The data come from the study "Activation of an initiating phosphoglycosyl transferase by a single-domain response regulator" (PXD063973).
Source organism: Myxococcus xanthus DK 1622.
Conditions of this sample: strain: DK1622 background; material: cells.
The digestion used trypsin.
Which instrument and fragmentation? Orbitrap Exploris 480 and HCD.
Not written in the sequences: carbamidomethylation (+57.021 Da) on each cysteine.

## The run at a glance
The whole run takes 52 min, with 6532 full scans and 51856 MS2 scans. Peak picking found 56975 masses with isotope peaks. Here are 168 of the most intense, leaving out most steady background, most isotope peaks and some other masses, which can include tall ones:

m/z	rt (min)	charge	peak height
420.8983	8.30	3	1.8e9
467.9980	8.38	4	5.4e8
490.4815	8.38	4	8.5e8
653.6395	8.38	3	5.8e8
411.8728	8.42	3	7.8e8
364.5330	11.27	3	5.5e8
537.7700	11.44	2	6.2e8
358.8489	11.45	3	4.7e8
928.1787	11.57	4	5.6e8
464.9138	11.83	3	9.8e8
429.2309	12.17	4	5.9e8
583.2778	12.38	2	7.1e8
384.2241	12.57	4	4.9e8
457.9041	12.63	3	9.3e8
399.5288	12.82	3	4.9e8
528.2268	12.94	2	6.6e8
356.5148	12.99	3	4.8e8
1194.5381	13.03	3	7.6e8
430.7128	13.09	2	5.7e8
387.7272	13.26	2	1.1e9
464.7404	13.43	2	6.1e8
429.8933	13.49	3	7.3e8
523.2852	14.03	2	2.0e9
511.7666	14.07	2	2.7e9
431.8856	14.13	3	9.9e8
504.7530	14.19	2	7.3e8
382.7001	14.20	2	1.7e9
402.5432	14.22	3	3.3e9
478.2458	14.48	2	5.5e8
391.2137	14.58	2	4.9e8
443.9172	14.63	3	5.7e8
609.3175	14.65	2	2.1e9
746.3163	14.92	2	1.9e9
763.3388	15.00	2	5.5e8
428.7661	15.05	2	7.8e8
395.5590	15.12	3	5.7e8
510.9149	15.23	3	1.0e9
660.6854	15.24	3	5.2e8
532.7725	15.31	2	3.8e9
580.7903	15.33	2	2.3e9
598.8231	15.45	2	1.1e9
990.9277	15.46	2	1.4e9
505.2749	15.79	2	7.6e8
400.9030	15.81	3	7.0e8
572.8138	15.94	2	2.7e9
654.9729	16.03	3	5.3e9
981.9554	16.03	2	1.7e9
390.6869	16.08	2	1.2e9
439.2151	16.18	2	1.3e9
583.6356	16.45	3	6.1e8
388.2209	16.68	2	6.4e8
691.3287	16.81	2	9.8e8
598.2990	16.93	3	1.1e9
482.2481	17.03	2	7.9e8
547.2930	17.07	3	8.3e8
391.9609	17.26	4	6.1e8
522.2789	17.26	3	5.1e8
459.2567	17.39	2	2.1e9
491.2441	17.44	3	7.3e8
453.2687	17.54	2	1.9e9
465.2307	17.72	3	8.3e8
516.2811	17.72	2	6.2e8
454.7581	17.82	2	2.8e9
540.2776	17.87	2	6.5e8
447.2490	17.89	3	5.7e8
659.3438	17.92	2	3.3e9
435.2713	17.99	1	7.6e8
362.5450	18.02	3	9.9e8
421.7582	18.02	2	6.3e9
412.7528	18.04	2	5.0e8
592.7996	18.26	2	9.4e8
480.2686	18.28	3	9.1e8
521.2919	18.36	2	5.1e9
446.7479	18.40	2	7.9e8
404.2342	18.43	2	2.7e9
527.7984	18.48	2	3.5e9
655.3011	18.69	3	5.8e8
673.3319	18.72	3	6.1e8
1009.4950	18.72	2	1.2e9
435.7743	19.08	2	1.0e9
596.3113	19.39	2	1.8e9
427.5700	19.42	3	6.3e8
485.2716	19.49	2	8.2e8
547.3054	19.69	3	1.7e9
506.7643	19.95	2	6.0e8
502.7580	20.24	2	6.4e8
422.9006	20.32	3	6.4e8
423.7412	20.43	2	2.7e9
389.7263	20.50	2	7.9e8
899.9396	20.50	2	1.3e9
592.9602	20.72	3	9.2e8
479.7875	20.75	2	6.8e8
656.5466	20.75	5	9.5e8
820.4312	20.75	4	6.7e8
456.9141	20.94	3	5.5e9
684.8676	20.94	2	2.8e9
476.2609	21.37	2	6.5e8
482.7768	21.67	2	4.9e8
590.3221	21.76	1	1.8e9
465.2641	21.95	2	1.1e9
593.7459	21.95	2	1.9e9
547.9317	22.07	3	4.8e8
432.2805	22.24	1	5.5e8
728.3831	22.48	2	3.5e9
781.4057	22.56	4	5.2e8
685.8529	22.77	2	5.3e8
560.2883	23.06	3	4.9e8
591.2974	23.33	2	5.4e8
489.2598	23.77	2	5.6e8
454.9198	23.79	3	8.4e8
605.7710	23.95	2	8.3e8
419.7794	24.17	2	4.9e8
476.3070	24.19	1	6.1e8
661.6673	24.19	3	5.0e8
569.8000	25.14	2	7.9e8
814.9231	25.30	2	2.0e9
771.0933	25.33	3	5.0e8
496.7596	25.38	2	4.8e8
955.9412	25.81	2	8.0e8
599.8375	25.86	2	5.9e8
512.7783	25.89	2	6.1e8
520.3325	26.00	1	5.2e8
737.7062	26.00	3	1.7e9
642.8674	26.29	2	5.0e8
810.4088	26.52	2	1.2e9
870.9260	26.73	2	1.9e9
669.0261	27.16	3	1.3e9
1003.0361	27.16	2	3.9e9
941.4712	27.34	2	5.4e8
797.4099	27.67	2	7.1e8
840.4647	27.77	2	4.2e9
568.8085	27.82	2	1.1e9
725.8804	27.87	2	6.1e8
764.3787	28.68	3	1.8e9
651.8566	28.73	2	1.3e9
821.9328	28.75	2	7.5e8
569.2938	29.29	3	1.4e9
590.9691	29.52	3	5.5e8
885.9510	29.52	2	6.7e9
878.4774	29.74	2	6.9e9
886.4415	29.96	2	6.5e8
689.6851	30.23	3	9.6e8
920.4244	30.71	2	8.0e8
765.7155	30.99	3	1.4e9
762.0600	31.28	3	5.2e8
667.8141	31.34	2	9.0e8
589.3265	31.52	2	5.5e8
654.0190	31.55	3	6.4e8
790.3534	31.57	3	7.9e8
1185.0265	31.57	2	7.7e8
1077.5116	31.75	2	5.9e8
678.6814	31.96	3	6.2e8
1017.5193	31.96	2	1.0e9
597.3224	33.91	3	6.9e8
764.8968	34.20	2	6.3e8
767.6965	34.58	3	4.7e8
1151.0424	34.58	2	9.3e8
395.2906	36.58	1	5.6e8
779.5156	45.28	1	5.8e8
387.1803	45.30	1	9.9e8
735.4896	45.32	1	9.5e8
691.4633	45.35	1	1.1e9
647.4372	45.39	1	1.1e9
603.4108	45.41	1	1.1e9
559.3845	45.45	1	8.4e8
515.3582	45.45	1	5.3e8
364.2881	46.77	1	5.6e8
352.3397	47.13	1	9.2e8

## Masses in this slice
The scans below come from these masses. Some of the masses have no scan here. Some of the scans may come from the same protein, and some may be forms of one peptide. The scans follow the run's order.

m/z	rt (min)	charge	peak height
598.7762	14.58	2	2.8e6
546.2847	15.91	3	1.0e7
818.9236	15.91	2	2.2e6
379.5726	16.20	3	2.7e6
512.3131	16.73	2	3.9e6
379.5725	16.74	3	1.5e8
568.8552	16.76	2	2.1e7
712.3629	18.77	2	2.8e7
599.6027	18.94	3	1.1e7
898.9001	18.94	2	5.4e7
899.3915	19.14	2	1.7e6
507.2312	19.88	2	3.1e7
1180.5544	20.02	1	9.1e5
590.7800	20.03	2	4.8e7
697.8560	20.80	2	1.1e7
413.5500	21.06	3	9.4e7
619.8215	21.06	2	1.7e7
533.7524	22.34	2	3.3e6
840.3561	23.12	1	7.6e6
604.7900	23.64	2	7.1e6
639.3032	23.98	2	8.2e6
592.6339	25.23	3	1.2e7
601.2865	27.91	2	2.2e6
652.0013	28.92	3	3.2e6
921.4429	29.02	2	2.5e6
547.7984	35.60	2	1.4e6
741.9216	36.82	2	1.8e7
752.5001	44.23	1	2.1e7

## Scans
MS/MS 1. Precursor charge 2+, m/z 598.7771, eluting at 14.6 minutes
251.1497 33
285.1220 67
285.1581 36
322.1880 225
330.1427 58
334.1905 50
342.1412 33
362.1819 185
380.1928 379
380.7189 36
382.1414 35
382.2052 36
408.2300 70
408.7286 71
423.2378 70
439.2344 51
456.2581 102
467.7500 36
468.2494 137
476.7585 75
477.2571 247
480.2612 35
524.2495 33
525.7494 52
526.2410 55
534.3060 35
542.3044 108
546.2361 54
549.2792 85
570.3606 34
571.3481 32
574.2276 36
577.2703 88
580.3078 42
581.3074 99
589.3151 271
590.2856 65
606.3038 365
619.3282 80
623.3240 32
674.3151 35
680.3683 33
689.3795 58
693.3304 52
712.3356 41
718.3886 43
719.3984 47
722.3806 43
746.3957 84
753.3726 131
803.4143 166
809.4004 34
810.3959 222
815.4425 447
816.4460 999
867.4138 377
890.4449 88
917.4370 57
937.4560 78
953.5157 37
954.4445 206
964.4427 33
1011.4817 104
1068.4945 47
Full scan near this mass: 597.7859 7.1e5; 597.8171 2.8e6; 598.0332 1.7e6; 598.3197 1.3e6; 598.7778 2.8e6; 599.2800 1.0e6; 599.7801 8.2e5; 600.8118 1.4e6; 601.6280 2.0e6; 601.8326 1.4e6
Peptide candidates:
1) AGNSGGFGGM(+15.99)GLR (99%)
Source protein: FHA domain/TonB domain protein (MXAN_4867, Q1D2U8)
Annotation:
- y5, 549.2792
- y6, 606.3038
- y7, 753.3726
- y8, 810.3959
- y9, 867.4138
- y10, 954.4445
- y11, 1068.4945
- b4, 330.1427
- y6-CH4SO, 542.3044
- y8-CH4SO, 746.3957
- y9-CH4SO, 803.4143
- y10-CH4SO, 890.4449
- y11-H2O++, 525.7494
- y11-NH3++, 526.2410
- b7-NH3, 574.2276

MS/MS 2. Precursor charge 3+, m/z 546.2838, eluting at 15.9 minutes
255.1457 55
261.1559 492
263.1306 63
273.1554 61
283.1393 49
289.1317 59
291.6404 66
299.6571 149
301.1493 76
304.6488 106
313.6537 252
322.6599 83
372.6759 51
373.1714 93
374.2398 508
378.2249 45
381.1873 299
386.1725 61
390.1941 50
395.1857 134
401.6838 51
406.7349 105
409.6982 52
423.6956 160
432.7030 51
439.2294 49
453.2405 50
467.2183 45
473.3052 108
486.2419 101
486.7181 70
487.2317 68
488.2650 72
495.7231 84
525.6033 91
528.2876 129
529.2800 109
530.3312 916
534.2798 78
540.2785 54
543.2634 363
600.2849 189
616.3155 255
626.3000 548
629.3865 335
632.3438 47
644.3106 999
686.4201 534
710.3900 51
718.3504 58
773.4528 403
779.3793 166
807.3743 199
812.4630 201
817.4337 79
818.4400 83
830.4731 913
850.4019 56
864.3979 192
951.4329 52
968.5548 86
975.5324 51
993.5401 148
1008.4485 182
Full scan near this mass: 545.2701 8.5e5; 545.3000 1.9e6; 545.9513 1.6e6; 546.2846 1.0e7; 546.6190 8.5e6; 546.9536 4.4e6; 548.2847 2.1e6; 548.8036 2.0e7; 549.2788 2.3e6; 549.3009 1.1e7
Peptide candidates:
1) GRGGGTGTYGSGVGVLGGK (99%)
Source protein: FHA domain/TonB domain protein (MXAN_4867, Q1D2U8)
Annotation:
- y3, 261.1559
- y4, 374.2398
- y5, 473.3052
- y6, 530.3312
- y8, 686.4201
- y9, 773.4528
- y10, 830.4731
- y11, 993.5401
- b6, 486.2419
- b7, 543.2634
- b8, 644.3106
- b8++, 322.6599
- b9, 807.3743
- b10, 864.3979
- b10++, 432.7030
- b11, 951.4329
- b12, 1008.4485
- y9-H2O++, 378.2249
- y10-H2O, 812.4630
- y10-H2O++, 406.7349
- y11-H2O, 975.5324
- y11-H2O++, 488.2650
- b7-H2O++, 263.1306
- b8-H2O, 626.3000
- b8-H2O++, 313.6537
- b9-H2O++, 395.1857
- b10-H2O++, 423.6956
- b12-H2O++, 495.7231
- a8, 616.3155
- a9, 779.3793
- p-H2O+++, 540.2785
- GSGV internal, 301.1493

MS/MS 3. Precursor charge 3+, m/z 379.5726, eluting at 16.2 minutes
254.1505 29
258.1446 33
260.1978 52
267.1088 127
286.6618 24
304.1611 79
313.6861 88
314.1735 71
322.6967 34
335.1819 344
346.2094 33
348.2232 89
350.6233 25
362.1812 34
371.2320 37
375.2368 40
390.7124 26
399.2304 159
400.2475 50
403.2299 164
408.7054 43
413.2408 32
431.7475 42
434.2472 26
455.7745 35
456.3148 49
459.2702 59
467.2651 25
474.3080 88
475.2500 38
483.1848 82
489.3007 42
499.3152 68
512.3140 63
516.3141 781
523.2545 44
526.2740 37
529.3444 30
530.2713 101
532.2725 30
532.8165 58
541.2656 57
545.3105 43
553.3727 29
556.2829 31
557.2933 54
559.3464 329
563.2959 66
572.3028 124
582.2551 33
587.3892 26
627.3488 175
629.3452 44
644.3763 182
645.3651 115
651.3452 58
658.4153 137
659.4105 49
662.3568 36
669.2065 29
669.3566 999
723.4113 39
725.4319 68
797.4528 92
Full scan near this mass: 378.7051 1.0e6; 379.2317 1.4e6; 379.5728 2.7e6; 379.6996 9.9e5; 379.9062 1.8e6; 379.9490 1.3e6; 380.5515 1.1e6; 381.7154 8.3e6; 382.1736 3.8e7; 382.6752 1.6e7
Peptide candidates:
1) LIIKPPEAQK (99%)
Source protein: FHA domain/TonB domain protein (MXAN_4867, Q1D2U8)
Annotation:
- y3, 346.2094
- y4, 475.2500
- y5, 572.3028
- y6, 669.3566
- y6++, 335.1819
- y7, 797.4528
- y7++, 399.2304
- y8++, 455.7745
- y9++, 512.3140
- y2-NH3, 258.1446
- y6-H2O, 651.3452
- y7-NH3++, 390.7124
- PPEAQ internal, 523.2545

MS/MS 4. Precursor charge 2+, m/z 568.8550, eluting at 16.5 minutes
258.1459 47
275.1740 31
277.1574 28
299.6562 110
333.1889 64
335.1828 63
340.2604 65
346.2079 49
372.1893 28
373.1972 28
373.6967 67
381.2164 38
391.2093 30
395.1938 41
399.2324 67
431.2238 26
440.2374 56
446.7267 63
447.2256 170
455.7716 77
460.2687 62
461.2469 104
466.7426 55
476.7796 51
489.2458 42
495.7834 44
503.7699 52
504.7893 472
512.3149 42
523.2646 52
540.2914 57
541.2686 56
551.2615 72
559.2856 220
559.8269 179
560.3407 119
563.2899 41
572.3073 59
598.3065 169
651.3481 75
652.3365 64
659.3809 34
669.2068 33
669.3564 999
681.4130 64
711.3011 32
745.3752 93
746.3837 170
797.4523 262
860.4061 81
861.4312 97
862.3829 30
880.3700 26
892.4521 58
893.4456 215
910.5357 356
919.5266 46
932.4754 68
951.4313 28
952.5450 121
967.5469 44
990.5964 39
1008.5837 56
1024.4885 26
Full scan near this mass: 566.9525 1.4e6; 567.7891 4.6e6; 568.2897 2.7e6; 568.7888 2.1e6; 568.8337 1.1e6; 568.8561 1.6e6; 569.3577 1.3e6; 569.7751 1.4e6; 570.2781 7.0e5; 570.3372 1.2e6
The same neutral mass as scan 3, at another charge and at about the same time. Shared peaks include scan 3's y3, y5, y6, y6++, y7, y7++, y8++ and y9++.
Peptide candidates:
1) LIIKPPEAQK (99%)
Source protein: FHA domain/TonB domain protein (MXAN_4867, Q1D2U8)
Annotation:
- y2, 275.1740
- y3, 346.2079
- y5, 572.3073
- y6, 669.3564
- y6++, 335.1828
- y7, 797.4523
- y7++, 399.2324
- y8, 910.5357
- y8++, 455.7716
- y9++, 512.3149
- b3, 340.2604
- b9, 990.5964
- y2-NH3, 258.1459
- y6-H2O, 651.3481
- y6-NH3, 652.3365
- p-NH3++, 560.3407
- PPEA internal, 395.1938
Looks chimeric with: EIFFHQSAR (2+), giving y3 333.1889, y4 461.2469, y5 598.3065, y6 745.3752

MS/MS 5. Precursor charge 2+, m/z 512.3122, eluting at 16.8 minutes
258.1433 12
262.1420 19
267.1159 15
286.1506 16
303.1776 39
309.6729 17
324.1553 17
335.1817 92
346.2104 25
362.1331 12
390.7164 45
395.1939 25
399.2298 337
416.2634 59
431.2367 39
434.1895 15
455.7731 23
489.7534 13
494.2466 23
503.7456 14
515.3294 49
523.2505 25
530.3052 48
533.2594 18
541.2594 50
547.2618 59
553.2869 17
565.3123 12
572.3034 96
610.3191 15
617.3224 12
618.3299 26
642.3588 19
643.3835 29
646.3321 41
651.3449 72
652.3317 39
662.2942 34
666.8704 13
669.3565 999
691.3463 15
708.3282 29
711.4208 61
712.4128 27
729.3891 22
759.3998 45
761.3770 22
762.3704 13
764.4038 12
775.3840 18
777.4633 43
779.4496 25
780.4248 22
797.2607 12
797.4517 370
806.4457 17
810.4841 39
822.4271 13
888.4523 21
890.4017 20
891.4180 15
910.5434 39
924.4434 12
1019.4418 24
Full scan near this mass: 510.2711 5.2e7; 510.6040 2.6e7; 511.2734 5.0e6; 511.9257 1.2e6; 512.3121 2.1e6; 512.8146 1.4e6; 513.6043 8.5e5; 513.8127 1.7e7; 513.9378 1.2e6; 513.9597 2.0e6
Against scan 4, this peptide measures about 113.09 Da lighter. The peaks in common include that scan's y3, y5, y6, y6++, y7, y7++, y8 and y8++.
Peptide candidates:
1) IIKPPEAQK (99%)
Source protein: FHA domain/TonB domain protein (MXAN_4867, Q1D2U8)
Annotation:
- y3, 346.2104
- y5, 572.3034
- y6, 669.3565
- y6++, 335.1817
- y7, 797.4517
- y7++, 399.2298
- y8, 910.5434
- y8++, 455.7731
- y2-NH3, 258.1433
- y6-H2O, 651.3449
- y6-NH3, 652.3317
- y7-NH3, 780.4248
- y7-NH3++, 390.7164
- PPE internal, 324.1553
- PPEA internal, 395.1939
- PPEAQ internal, 523.2505

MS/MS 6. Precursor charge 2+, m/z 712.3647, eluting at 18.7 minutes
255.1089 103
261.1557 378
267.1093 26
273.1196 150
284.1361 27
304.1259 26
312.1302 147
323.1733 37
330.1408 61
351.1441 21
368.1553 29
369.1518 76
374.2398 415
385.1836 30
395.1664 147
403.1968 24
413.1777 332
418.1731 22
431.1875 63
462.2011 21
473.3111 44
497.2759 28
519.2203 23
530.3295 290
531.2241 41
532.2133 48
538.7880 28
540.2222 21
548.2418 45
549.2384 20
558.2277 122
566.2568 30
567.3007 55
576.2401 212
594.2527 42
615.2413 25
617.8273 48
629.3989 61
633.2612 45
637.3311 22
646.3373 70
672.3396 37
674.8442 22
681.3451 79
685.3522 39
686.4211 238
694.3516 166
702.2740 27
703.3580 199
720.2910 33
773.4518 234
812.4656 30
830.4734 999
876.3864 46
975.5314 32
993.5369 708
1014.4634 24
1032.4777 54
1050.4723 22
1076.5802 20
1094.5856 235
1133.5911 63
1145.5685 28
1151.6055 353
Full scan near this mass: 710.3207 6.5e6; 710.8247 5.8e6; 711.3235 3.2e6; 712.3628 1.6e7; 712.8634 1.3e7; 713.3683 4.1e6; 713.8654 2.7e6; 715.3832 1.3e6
Relative to scan 2, the neutral mass is about 213.11 Da lighter. Shared peaks include that scan's y3, y4, y5, y6, y8, y9, y10 and y11. Shifted by that mass: scan 2's b6 to 273.1196 (b4 here), b7 to 330.1408 (b5 here), b8 to 431.1875 (b6 here), b9 to 594.2527 (b7 here).
Peptide candidates:
1) GGGTGTYGSGVGVLGGK (99%)
Source protein: FHA domain/TonB domain protein (MXAN_4867, Q1D2U8)
Annotation:
- y3, 261.1557
- y4, 374.2398
- y5, 473.3111
- y6, 530.3295
- y7, 629.3989
- y8, 686.4211
- y9, 773.4518
- y10, 830.4734
- y11, 993.5369
- y11++, 497.2759
- y12, 1094.5856
- y13, 1151.6055
- b4, 273.1196
- b5, 330.1408
- b6, 431.1875
- b7, 594.2527
- y10-H2O, 812.4656
- y11-H2O, 975.5314
- y12-H2O, 1076.5802
- y12-H2O++, 538.7880
- y13-H2O, 1133.5911
- y13-H2O++, 567.3007
- y14-H2O++, 617.8273
- y15-H2O++, 646.3373
- y16-H2O++, 674.8442
- b4-H2O, 255.1089
- b5-H2O, 312.1302
- b6-H2O, 413.1777
- b7-H2O, 576.2401
- b8-H2O, 633.2612
- b9-H2O, 720.2910
- b11-H2O, 876.3864
- b13-H2O, 1032.4777
- b14-H2O, 1145.5685
- a6, 403.1968
- a7, 566.2568
- p-H2O++, 703.3580

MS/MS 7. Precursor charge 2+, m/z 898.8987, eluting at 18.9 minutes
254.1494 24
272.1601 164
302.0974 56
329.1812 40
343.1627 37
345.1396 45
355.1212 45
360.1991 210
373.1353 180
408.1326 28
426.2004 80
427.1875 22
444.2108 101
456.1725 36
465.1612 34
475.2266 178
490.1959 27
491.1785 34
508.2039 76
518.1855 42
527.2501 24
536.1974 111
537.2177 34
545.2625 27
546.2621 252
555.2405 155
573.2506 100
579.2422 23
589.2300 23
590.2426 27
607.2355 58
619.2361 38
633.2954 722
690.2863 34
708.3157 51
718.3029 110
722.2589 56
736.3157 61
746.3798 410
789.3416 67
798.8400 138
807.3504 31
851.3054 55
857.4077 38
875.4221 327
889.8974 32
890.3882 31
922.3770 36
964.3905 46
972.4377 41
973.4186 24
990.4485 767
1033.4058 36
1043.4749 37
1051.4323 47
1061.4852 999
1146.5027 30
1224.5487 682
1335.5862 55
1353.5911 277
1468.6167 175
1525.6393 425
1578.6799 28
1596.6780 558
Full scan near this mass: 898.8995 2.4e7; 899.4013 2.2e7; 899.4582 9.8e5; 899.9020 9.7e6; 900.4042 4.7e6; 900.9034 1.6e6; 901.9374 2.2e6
Peptide candidates:
1) TVAGDEYADELSADNAR (99%)
Source protein: FHA domain/TonB domain protein (MXAN_4867, Q1D2U8)
Annotation:
- y3, 360.1991
- y4, 475.2266
- y5, 546.2621
- y6, 633.2954
- y7, 746.3798
- y8, 875.4221
- y9, 990.4485
- y10, 1061.4852
- y11, 1224.5487
- y12, 1353.5911
- y13, 1468.6167
- y14, 1525.6393
- y15, 1596.6780
- y15++, 798.8400
- b3, 272.1601
- b4, 329.1812
- b5, 444.2108
- b6, 573.2506
- b7, 736.3157
- b8, 807.3504
- b9, 922.3770
- y8-H2O, 857.4077
- y9-H2O, 972.4377
- y9-NH3, 973.4186
- y10-H2O, 1043.4749
- y12-H2O, 1335.5862
- y15-H2O, 1578.6799
- b3-H2O, 254.1494
- b5-H2O, 426.2004
- b6-H2O, 555.2405
- b7-H2O, 718.3029
- b8-H2O, 789.3416
- b10-H2O, 1033.4058
- b11-H2O, 1146.5027
- a7, 708.3157
- p-H2O++, 889.8974
- p-NH3++, 890.3882
- GDE internal, 302.0974
- VAGD internal, 343.1627
- AGDE internal, 373.1353
- GDEY internal, 465.1612

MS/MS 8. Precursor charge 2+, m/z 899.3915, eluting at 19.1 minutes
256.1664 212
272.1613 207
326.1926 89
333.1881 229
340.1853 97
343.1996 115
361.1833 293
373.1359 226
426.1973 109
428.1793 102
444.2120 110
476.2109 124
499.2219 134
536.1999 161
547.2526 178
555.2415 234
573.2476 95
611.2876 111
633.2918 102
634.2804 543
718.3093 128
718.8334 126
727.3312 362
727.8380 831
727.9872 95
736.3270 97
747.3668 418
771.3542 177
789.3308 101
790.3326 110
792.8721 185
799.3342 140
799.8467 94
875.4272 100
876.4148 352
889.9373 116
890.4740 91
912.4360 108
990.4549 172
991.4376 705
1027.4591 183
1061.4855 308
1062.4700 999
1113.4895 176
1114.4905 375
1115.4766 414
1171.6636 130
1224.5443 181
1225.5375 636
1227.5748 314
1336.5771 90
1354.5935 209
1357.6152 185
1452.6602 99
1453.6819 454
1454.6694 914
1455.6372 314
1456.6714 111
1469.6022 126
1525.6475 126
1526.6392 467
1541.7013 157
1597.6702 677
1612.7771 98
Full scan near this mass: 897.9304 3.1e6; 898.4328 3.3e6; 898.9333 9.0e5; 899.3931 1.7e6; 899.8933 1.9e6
Compared with scan 7, this peptide measures about 0.99 Da heavier. Shared peaks include scan 7's b3, b5, b6 and b7. Shifted by that mass: scan 7's y3 to 361.1833, y4 to 476.2109, y5 to 547.2526, y6 to 634.2804, y7 to 747.3668.
Peptide candidates:
1) TVAGDEYADELSADN(+0.98)AR (95%)
Source protein: FHA domain/TonB domain protein (MXAN_4867, Q1D2U8)
Annotation:
- y3, 361.1833
- y4, 476.2109
- y5, 547.2526
- y6, 634.2804
- y7, 747.3668
- y8, 876.4148
- y9, 991.4376
- y10, 1062.4700
- y11, 1225.5375
- y12, 1354.5935
- y13, 1469.6022
- y14, 1526.6392
- y15, 1597.6702
- y15++, 799.3342
- b3, 272.1613
- b5, 444.2120
- b6, 573.2476
- b7, 736.3270
- y12-H2O, 1336.5771
- y15-H2O++, 790.3326
- b5-H2O, 426.1973
- b6-H2O, 555.2415
- b7-H2O, 718.3093
- b8-H2O, 789.3308
- AGDE internal, 373.1359

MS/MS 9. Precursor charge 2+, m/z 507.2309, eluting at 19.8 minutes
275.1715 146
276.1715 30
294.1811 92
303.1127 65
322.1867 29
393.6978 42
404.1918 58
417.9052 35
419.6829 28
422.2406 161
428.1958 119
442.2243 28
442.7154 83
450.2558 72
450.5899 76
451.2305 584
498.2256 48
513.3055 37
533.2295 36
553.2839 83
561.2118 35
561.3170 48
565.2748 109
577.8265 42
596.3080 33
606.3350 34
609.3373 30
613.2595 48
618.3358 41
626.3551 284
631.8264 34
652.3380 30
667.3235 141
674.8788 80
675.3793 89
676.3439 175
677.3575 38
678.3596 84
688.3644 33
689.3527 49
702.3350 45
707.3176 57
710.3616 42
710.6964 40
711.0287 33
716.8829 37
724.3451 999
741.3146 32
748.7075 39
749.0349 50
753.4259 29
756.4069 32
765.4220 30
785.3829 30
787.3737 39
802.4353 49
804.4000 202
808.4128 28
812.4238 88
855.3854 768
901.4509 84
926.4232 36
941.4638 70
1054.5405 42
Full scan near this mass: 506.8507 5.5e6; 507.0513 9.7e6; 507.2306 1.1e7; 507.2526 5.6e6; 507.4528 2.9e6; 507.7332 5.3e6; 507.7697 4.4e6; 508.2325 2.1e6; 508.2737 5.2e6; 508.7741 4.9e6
Peptide candidates:
1) SAMGNMFGAK (99%)
Source protein: FHA domain/TonB domain protein (MXAN_4867, Q1D2U8)
Annotation:
- y3, 275.1715
- y4, 422.2406
- y5, 553.2839
- y6, 667.3235
- y7, 724.3451
- y8, 855.3854
- y8++, 428.1958
- y9, 926.4232
- y7-NH3, 707.3176
- y8-NH3++, 419.6829
- p-H2O++, 498.2256
- MGN internal, 303.1127

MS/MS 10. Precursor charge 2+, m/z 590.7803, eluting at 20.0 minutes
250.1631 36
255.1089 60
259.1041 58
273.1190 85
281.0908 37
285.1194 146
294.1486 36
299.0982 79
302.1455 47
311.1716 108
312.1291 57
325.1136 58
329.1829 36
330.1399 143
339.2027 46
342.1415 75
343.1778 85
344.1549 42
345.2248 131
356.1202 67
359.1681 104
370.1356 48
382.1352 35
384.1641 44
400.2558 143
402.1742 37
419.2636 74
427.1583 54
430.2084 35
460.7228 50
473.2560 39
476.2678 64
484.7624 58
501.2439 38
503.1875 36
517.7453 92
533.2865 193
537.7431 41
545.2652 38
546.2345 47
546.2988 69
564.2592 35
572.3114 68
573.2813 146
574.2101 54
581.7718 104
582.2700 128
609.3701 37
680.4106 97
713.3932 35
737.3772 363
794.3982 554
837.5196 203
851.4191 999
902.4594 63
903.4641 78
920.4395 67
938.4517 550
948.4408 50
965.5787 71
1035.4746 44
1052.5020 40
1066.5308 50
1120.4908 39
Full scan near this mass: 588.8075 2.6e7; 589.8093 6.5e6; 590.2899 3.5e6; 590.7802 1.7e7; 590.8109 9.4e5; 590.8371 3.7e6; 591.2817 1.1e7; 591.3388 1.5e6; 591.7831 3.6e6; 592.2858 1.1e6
Against scan 1, this peptide measures about 15.99 Da lighter. Shared peaks include that scan's b4. Moved by the same mass: that scan's y5 to 533.2865, y7 to 737.3772, y8 to 794.3982, y9 to 851.4191, y10 to 938.4517.
Peptide candidates:
1) AGNSGGFGGMGLR (99%)
Source protein: FHA domain/TonB domain protein (MXAN_4867, Q1D2U8)
Annotation:
- y3, 345.2248
- y4, 476.2678
- y5, 533.2865
- y7, 737.3772
- y8, 794.3982
- y9, 851.4191
- y10, 938.4517
- y11, 1052.5020
- b4, 330.1399
- y6-NH3, 573.2813
- y10-H2O, 920.4395
- y10-H2O++, 460.7228
- y11-NH3, 1035.4746
- y11-H2O++, 517.7453
- b4-H2O, 312.1291
- b5-NH3, 370.1356
- b6-NH3, 427.1583
- a4, 302.1455
- p-H2O++, 581.7718
- p-NH3++, 582.2700
- GNS internal, 259.1041
Looks chimeric with: NTGAPIQVPVGK (2+), giving b3 273.1190, b4 344.1549, y4 400.2558, y8 837.5196, y10 965.5787

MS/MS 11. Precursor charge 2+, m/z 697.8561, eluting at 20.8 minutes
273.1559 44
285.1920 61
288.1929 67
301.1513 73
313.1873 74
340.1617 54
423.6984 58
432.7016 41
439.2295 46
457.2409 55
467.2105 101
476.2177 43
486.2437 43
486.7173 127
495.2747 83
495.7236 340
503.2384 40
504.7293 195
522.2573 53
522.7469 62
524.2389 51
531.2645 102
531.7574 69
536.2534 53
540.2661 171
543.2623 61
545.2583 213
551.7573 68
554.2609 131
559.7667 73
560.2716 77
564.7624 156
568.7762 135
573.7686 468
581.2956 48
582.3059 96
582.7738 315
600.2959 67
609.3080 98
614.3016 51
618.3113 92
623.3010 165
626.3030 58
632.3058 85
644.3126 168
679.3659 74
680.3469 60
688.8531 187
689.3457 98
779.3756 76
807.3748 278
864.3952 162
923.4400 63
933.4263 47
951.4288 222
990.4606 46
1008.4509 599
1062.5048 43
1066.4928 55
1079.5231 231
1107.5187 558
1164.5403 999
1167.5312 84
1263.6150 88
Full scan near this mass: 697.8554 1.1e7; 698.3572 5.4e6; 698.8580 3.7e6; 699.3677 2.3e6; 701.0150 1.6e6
Compared with scan 2, the neutral mass is about 242.13 Da lighter. Shared peaks include scan 2's b6, b7, b8, b9, b10, b10++, b11 and b12. Moved by the same mass: scan 2's y6 to 288.1929 (y3 here).
Peptide candidates:
1) GRGGGTGTYGSGVGVL (99%)
Source protein: FHA domain/TonB domain protein (MXAN_4867, Q1D2U8)
Annotation:
- y3, 288.1929
- b6, 486.2437
- b7, 543.2623
- b8, 644.3126
- b9, 807.3748
- b10, 864.3952
- b10++, 432.7016
- b11, 951.4288
- b11++, 476.2177
- b12, 1008.4509
- b12++, 504.7293
- b13, 1107.5187
- b13++, 554.2609
- b14, 1164.5403
- b14++, 582.7738
- b15, 1263.6150
- b15++, 632.3058
- b8-H2O, 626.3030
- b10-H2O++, 423.6984
- b11-H2O, 933.4263
- b11-H2O++, 467.2105
- b12-H2O++, 495.7236
- b13-H2O++, 545.2583
- b14-H2O++, 573.7686
- b15-H2O++, 623.3010
- a9, 779.3756
- a11, 923.4400
- a13, 1079.5231
- p-H2O++, 688.8531
- p-NH3++, 689.3457
- GSGV internal, 301.1513
- GVGV internal, 313.1873

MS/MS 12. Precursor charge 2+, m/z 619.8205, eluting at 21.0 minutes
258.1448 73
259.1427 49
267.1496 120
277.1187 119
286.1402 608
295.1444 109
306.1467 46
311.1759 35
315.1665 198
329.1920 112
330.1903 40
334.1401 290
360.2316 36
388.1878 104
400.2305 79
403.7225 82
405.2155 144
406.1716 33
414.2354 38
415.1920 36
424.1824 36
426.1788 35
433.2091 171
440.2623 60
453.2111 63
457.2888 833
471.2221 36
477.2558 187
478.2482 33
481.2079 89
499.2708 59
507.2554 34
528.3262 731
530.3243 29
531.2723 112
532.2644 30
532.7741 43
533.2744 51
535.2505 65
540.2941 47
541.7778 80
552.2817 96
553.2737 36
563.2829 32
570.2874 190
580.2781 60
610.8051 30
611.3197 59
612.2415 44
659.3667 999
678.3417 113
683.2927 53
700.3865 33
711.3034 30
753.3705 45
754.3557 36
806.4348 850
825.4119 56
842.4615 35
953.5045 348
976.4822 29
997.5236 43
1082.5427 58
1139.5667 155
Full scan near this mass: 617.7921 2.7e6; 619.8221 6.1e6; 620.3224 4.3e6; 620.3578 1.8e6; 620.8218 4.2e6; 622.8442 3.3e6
Peptide candidates:
1) VGEFFMAPGRK (99%)
Source protein: FHA domain/TonB domain protein (MXAN_4867, Q1D2U8)
Annotation:
- y3, 360.2316
- y4, 457.2888
- y5, 528.3262
- y6, 659.3667
- y6++, 330.1903
- y7, 806.4348
- y7++, 403.7225
- y8, 953.5045
- y8++, 477.2558
- y9, 1082.5427
- y9++, 541.7778
- y10, 1139.5667
- y10++, 570.2874
- b3, 286.1402
- b4, 433.2091
- b5, 580.2781
- y4-NH3, 440.2623
- y9-H2O++, 532.7741
- a3, 258.1448
- a4, 405.2155
- a5, 552.2817
- FF-CO internal, 267.1496
- EF internal, 277.1187
- FF internal, 295.1444
- GEF internal, 334.1401
- GEFF internal, 481.2079
- y9-H2O++ 13C, 533.2744

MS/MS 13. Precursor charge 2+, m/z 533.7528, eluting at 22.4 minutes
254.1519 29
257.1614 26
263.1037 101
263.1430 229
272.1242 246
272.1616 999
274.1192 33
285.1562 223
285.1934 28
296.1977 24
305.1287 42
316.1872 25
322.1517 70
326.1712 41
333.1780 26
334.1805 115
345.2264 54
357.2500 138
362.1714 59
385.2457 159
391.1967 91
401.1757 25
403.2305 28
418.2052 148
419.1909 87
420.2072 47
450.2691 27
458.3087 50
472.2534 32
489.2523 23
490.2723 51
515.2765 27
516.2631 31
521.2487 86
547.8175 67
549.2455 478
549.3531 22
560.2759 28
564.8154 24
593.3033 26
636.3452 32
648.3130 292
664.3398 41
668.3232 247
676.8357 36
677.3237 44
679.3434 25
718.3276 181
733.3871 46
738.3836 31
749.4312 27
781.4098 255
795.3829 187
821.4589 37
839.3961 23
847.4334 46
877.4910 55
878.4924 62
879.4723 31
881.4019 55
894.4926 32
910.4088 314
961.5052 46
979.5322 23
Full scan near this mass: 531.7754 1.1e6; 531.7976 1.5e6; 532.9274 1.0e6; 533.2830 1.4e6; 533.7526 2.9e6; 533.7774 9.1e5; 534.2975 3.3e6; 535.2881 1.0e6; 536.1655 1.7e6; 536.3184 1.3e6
Peptide candidates:
1) GVDFVMGDAR (99%)
Source protein: FHA domain/TonB domain protein (MXAN_4867, Q1D2U8)
Annotation:
- y4, 418.2052
- y5, 549.2455
- y6, 648.3130
- y7, 795.3829
- y8, 910.4088
- b3, 272.1242
- b4, 419.1909
- a4, 391.1967
- VDF internal, 362.1714

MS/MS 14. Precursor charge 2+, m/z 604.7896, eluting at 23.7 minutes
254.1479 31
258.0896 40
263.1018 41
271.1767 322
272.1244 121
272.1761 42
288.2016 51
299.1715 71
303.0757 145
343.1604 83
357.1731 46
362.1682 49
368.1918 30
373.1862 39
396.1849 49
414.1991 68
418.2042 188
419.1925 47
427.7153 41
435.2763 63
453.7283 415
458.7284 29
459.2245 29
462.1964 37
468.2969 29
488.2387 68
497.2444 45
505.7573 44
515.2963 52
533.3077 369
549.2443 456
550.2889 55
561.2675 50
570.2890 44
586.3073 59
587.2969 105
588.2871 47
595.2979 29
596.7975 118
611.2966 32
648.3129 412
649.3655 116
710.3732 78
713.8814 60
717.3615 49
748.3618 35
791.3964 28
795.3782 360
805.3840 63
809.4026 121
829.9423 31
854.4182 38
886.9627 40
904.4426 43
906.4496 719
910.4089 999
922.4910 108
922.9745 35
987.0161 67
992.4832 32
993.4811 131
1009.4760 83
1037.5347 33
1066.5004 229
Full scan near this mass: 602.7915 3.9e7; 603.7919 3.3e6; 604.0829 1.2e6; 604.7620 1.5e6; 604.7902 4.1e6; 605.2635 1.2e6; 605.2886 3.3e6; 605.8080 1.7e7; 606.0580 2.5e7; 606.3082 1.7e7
Relative to scan 13, this peptide measures about 142.07 Da heavier. The peaks in common include scan 13's y4, y5, y6, y7 and y8. Moved by the same mass: scan 13's b3 to 414.1991 (b5 here), b4 to 561.2675 (b6 here).
Peptide candidates:
1) AAGVDFVMGDAR (99%)
Source protein: FHA domain/TonB domain protein (MXAN_4867, Q1D2U8)
Annotation:
- y4, 418.2042
- y5, 549.2443
- y6, 648.3129
- y7, 795.3782
- y8, 910.4089
- y9, 1009.4760
- y10, 1066.5004
- b4, 299.1715
- b5, 414.1991
- b6, 561.2675
- b5-H2O, 396.1849
- a4, 271.1767
- GVD internal, 272.1244
- AGVD internal, 343.1604
- VDF internal, 362.1682
- GVDF internal, 419.1925

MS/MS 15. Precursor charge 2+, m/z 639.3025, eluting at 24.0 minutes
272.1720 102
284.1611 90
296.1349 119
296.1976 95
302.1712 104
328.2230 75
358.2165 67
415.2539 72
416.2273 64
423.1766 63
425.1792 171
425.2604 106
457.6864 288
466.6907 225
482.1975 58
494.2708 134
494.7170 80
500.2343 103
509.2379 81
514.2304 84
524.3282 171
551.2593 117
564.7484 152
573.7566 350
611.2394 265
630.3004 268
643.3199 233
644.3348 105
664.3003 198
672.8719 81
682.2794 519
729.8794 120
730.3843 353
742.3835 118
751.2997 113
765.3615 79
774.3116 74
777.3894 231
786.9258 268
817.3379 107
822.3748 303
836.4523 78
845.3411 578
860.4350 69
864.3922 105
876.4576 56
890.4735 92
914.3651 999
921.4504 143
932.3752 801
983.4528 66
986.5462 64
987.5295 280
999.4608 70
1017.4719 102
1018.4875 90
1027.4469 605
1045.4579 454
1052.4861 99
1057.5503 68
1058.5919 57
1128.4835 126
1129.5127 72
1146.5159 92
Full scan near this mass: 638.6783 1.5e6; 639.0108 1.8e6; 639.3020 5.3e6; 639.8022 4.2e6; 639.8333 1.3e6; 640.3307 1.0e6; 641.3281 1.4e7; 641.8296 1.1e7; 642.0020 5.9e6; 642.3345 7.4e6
Peptide candidates:
1) ASHEGEAYSLTL (99%)
Source protein: FHA domain/TonB domain protein (MXAN_4867, Q1D2U8)
Annotation:
- b3, 296.1349
- b4, 425.1792
- b5, 482.1975
- b6, 611.2394
- b7, 682.2794
- b8, 845.3411
- b8++, 423.1766
- b9, 932.3752
- b9++, 466.6907
- b10, 1045.4579
- b11, 1146.5159
- b11++, 573.7566
- y3-H2O, 328.2230
- y4-H2O, 415.2539
- y10-H2O++, 551.2593
- b9-H2O, 914.3651
- b9-H2O++, 457.6864
- b10-H2O, 1027.4469
- b10-H2O++, 514.2304
- b11-H2O++, 564.7484
- p-H2O++, 630.3004
- SLT-H2O internal, 284.1611
- SLT internal, 302.1712

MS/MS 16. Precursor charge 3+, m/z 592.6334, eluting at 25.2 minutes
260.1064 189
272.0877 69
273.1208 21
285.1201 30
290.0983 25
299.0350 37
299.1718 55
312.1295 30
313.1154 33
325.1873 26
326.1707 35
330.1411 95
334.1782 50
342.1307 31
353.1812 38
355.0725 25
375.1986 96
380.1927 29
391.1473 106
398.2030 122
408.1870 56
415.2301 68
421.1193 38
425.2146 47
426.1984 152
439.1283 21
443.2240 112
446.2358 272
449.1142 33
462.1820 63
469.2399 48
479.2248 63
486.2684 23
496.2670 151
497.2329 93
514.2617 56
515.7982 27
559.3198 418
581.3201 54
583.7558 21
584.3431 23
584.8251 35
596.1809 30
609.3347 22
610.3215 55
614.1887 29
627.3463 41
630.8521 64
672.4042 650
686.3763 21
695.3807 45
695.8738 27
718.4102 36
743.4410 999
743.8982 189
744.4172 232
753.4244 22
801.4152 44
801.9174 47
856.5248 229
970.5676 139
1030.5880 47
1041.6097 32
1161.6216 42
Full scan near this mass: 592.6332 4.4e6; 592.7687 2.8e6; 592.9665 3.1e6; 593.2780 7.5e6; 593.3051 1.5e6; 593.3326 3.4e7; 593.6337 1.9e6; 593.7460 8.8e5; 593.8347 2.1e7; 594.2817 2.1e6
Peptide candidates:
1) SSDPEVMGSLDKELIR (90%)
Source protein: FHA domain/TonB domain protein (MXAN_4867, Q1D2U8)
Annotation:
- y9, 1030.5880
- y9++, 515.7982
- y10, 1161.6216
- y10++, 581.3201
- y11++, 630.8521
- y12++, 695.3807
- y13++, 743.8982
- y13+++, 496.2670
- y14++, 801.4152
- b3, 290.0983
- y12-H2O++, 686.3763
- b3-H2O, 272.0877
- y14++ 13C, 801.9174

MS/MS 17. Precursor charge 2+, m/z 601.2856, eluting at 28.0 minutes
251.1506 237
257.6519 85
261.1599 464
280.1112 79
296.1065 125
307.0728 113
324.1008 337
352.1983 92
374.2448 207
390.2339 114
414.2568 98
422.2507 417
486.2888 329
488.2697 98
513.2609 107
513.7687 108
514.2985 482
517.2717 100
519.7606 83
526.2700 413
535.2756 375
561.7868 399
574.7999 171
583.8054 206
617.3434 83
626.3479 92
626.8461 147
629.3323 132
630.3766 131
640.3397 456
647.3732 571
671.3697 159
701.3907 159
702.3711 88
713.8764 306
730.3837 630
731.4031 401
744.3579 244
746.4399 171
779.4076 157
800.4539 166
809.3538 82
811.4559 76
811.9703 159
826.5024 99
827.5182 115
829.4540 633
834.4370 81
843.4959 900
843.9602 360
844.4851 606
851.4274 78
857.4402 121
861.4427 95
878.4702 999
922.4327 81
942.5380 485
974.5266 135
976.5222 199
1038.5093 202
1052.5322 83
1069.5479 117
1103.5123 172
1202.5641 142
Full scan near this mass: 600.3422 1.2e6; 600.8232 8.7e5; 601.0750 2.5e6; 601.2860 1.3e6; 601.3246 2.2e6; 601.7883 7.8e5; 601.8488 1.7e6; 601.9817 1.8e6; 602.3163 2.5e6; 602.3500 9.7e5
Peptide candidates:
1) YCFESLLNR (90%)
Source protein: FHA domain/TonB domain protein (MXAN_4867, Q1D2U8)
Annotation:
- y6, 731.4031
- y7, 878.4702
- y8, 1038.5093
- y8++, 519.7606
- b2, 324.1008
- y7-NH3, 861.4427
- a2, 296.1065

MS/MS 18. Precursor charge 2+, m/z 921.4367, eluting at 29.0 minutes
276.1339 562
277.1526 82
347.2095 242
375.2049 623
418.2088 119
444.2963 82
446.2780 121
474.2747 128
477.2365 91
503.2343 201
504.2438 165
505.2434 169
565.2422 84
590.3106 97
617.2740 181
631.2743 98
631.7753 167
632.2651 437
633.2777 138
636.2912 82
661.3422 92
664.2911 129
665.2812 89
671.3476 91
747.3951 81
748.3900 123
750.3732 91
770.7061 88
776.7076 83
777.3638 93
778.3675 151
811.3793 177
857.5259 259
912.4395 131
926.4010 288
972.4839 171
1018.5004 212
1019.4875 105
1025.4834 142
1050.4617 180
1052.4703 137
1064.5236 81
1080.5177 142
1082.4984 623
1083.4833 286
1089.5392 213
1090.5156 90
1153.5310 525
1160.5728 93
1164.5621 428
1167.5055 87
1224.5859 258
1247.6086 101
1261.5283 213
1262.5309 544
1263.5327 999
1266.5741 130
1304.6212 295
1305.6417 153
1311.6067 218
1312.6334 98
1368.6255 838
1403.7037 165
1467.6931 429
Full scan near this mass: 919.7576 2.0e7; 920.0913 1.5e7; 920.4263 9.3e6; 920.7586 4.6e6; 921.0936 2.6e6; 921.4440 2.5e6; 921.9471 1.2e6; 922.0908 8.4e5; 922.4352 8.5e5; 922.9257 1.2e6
Peptide candidates:
1) GAFVVGSAAGVDFVM(+15.99)GDAR (90%)
Source protein: FHA domain/TonB domain protein (MXAN_4867, Q1D2U8)
Annotation:
- y4, 418.2088
- y5, 565.2422
- y7, 811.3793
- y8, 926.4010
- y9, 1025.4834
- y10, 1082.4984
- y11, 1153.5310
- y12, 1224.5859
- y13, 1311.6067
- y14, 1368.6255
- y15, 1467.6931
- b3, 276.1339
- b4, 375.2049
- b5, 474.2747
- y9-H2O++, 504.2438
- y10-CH4SO, 1018.5004
- y11-CH4SO, 1089.5392
- y13-CH4SO, 1247.6086
- y14-CH4SO, 1304.6212
- y15-CH4SO, 1403.7037
- b8-H2O, 671.3476
- b13-H2O, 1160.5728
- a4, 347.2095
- a5, 446.2780
- p-H2O++, 912.4395

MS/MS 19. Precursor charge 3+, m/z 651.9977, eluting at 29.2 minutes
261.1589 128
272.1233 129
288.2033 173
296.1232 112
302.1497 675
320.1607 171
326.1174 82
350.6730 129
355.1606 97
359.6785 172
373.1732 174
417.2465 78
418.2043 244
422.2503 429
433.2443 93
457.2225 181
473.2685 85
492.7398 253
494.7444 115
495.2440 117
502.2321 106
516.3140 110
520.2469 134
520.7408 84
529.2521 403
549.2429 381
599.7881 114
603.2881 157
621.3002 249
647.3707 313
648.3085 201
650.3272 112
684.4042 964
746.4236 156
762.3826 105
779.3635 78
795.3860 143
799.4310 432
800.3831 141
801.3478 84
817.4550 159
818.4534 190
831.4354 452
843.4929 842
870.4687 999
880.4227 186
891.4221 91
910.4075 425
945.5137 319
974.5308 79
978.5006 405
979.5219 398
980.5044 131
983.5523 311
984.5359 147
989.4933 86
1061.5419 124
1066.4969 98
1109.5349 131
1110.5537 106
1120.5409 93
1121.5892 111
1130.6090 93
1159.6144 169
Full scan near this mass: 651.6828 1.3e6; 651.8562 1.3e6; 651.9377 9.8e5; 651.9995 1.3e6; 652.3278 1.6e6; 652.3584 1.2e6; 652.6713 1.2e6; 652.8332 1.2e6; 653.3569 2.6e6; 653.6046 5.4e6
Compared with scan 14, the neutral mass is about 745.41 Da heavier. The peaks in common include scan 14's y4, y5, y6, y7, y8 and y10. Moved by the same mass: that scan's b5 to 1159.6144 (b13 here).
Peptide candidates:
1) KGAFVVGSAAGVDFVMGDAR (90%)
Source protein: FHA domain/TonB domain protein (MXAN_4867, Q1D2U8)
Annotation:
- y4, 418.2043
- y5, 549.2429
- y6, 648.3085
- y7, 795.3860
- y8, 910.4075
- y10, 1066.4969
- b8, 746.4236
- b9, 817.4550
- b11, 945.5137
- b11++, 473.2685
- b13, 1159.6144
- b10-H2O, 870.4687
- GVD internal, 272.1233
- AFVV internal, 417.2465
Looks chimeric with: ATFIADPEGIIR (2+), giving y2 288.2033, b3 320.1607, b4 433.2443, y6 684.4042, y7 799.4310, y9 983.5523

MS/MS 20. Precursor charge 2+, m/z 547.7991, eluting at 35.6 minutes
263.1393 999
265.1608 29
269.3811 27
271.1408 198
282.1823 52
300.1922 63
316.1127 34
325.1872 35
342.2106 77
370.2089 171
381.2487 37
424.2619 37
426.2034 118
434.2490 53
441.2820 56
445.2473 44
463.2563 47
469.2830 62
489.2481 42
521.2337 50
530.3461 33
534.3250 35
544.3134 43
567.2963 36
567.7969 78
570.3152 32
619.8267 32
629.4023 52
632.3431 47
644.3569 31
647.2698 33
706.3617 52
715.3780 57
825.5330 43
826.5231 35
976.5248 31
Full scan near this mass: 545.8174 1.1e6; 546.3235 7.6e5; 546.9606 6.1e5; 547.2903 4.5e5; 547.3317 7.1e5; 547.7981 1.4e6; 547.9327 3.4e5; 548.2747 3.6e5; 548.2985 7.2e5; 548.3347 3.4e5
Peptide candidates:
1) GGGVVVVTYPF (99%)
Source protein: FHA domain/TonB domain protein (MXAN_4867, Q1D2U8)
Annotation:
- y2, 263.1393
- y3, 426.2034
- b4, 271.1408
- b5, 370.2089
- b6, 469.2830
- a6, 441.2820
- VVT-H2O internal, 282.1823
- VVT internal, 300.1922
- VVTY internal, 463.2563

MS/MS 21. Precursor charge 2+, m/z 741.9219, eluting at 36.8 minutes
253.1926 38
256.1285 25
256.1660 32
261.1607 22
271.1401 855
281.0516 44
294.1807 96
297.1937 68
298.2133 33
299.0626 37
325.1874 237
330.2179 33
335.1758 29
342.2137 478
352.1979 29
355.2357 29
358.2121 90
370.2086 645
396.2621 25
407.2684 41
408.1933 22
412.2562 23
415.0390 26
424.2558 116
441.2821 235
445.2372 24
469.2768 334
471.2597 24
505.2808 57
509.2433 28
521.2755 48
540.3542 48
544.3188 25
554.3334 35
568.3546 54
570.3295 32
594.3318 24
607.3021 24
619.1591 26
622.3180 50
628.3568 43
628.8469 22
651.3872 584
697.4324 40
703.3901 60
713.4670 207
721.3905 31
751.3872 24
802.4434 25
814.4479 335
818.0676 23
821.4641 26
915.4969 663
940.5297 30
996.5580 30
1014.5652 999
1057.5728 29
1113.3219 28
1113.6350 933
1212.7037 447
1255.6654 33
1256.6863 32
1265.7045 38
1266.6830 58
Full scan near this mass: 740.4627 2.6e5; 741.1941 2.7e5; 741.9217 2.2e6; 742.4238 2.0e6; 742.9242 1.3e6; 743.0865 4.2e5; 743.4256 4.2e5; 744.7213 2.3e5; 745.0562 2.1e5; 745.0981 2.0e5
Against scan 20, this peptide measures about 388.25 Da heavier. Recurring here: that scan's b4, b5 and b6. Shifted by that mass: scan 20's y2 to 651.3872 (y5 here), y3 to 814.4479 (y6 here).
Peptide candidates:
1) GGGVVVVTYPFIFK (99%)
Source protein: FHA domain/TonB domain protein (MXAN_4867, Q1D2U8)
Annotation:
- y2, 294.1807
- y3, 407.2684
- y4, 554.3334
- y5, 651.3872
- y6, 814.4479
- y7, 915.4969
- y8, 1014.5652
- y9, 1113.6350
- y10, 1212.7037
- b4, 271.1401
- b5, 370.2086
- b6, 469.2768
- y8-H2O, 996.5580
- b5-H2O, 352.1979
- a5, 342.2137
- a6, 441.2821
- GVV internal, 256.1660
- FI internal, 261.1607
- VVV internal, 298.2133
- GVVV internal, 355.2357
- PFI internal, 358.2121
- YPF internal, 408.1933
- PFIF internal, 505.2808
- TYPF internal, 509.2433
- YPFI internal, 521.2755

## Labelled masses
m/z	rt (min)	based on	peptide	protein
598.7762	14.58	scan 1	AGNSGGFGGM(+15.99)GLR	FHA domain/TonB domain protein (Q1D2U8)
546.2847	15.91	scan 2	GRGGGTGTYGSGVGVLGGK	FHA domain/TonB domain protein (Q1D2U8)
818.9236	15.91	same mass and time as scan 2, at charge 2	GRGGGTGTYGSGVGVLGGK	FHA domain/TonB domain protein (Q1D2U8)
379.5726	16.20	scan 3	LIIKPPEAQK	FHA domain/TonB domain protein (Q1D2U8)
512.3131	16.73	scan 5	IIKPPEAQK	FHA domain/TonB domain protein (Q1D2U8)
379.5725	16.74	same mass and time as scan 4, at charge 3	LIIKPPEAQK	FHA domain/TonB domain protein (Q1D2U8)
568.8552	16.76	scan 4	LIIKPPEAQK	FHA domain/TonB domain protein (Q1D2U8)
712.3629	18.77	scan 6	GGGTGTYGSGVGVLGGK	FHA domain/TonB domain protein (Q1D2U8)
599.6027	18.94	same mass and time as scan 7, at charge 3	TVAGDEYADELSADNAR	FHA domain/TonB domain protein (Q1D2U8)
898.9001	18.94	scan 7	TVAGDEYADELSADNAR	FHA domain/TonB domain protein (Q1D2U8)
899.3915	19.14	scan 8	TVAGDEYADELSADN(+0.98)AR	FHA domain/TonB domain protein (Q1D2U8)
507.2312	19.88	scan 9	SAMGNMFGAK	FHA domain/TonB domain protein (Q1D2U8)
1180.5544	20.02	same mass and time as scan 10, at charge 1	AGNSGGFGGMGLR	FHA domain/TonB domain protein (Q1D2U8)
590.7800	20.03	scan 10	AGNSGGFGGMGLR	FHA domain/TonB domain protein (Q1D2U8)
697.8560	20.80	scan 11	GRGGGTGTYGSGVGVL	FHA domain/TonB domain protein (Q1D2U8)
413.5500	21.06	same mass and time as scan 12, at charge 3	VGEFFMAPGRK	FHA domain/TonB domain protein (Q1D2U8)
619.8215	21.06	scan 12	VGEFFMAPGRK	FHA domain/TonB domain protein (Q1D2U8)
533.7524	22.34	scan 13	GVDFVMGDAR	FHA domain/TonB domain protein (Q1D2U8)
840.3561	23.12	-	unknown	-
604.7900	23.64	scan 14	AAGVDFVMGDAR	FHA domain/TonB domain protein (Q1D2U8)
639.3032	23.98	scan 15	ASHEGEAYSLTL	FHA domain/TonB domain protein (Q1D2U8)
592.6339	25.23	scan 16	SSDPEVMGSLDKELIR	FHA domain/TonB domain protein (Q1D2U8)
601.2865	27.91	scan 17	YCFESLLNR	FHA domain/TonB domain protein (Q1D2U8)
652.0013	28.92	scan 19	KGAFVVGSAAGVDFVMGDAR	FHA domain/TonB domain protein (Q1D2U8)
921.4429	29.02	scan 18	GAFVVGSAAGVDFVM(+15.99)GDAR	FHA domain/TonB domain protein (Q1D2U8)
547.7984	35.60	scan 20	GGGVVVVTYPF	FHA domain/TonB domain protein (Q1D2U8)
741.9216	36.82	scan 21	GGGVVVVTYPFIFK	FHA domain/TonB domain protein (Q1D2U8)
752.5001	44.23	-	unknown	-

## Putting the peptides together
- Scans 1, 2, 3, 4, 5, 6, 7, 8, 9, 10, 11, 12, 13, 14, 15, 16, 17, 18, 19, 20 and 21: 18 peptides of FHA domain/TonB domain protein (MXAN_4867, Q1D2U8). These scans cover residues 205-234, 280-291, 351-367, 371-380, 464-486, 508-526, 535-550, 562-570 and 623-636 of its 640 residues.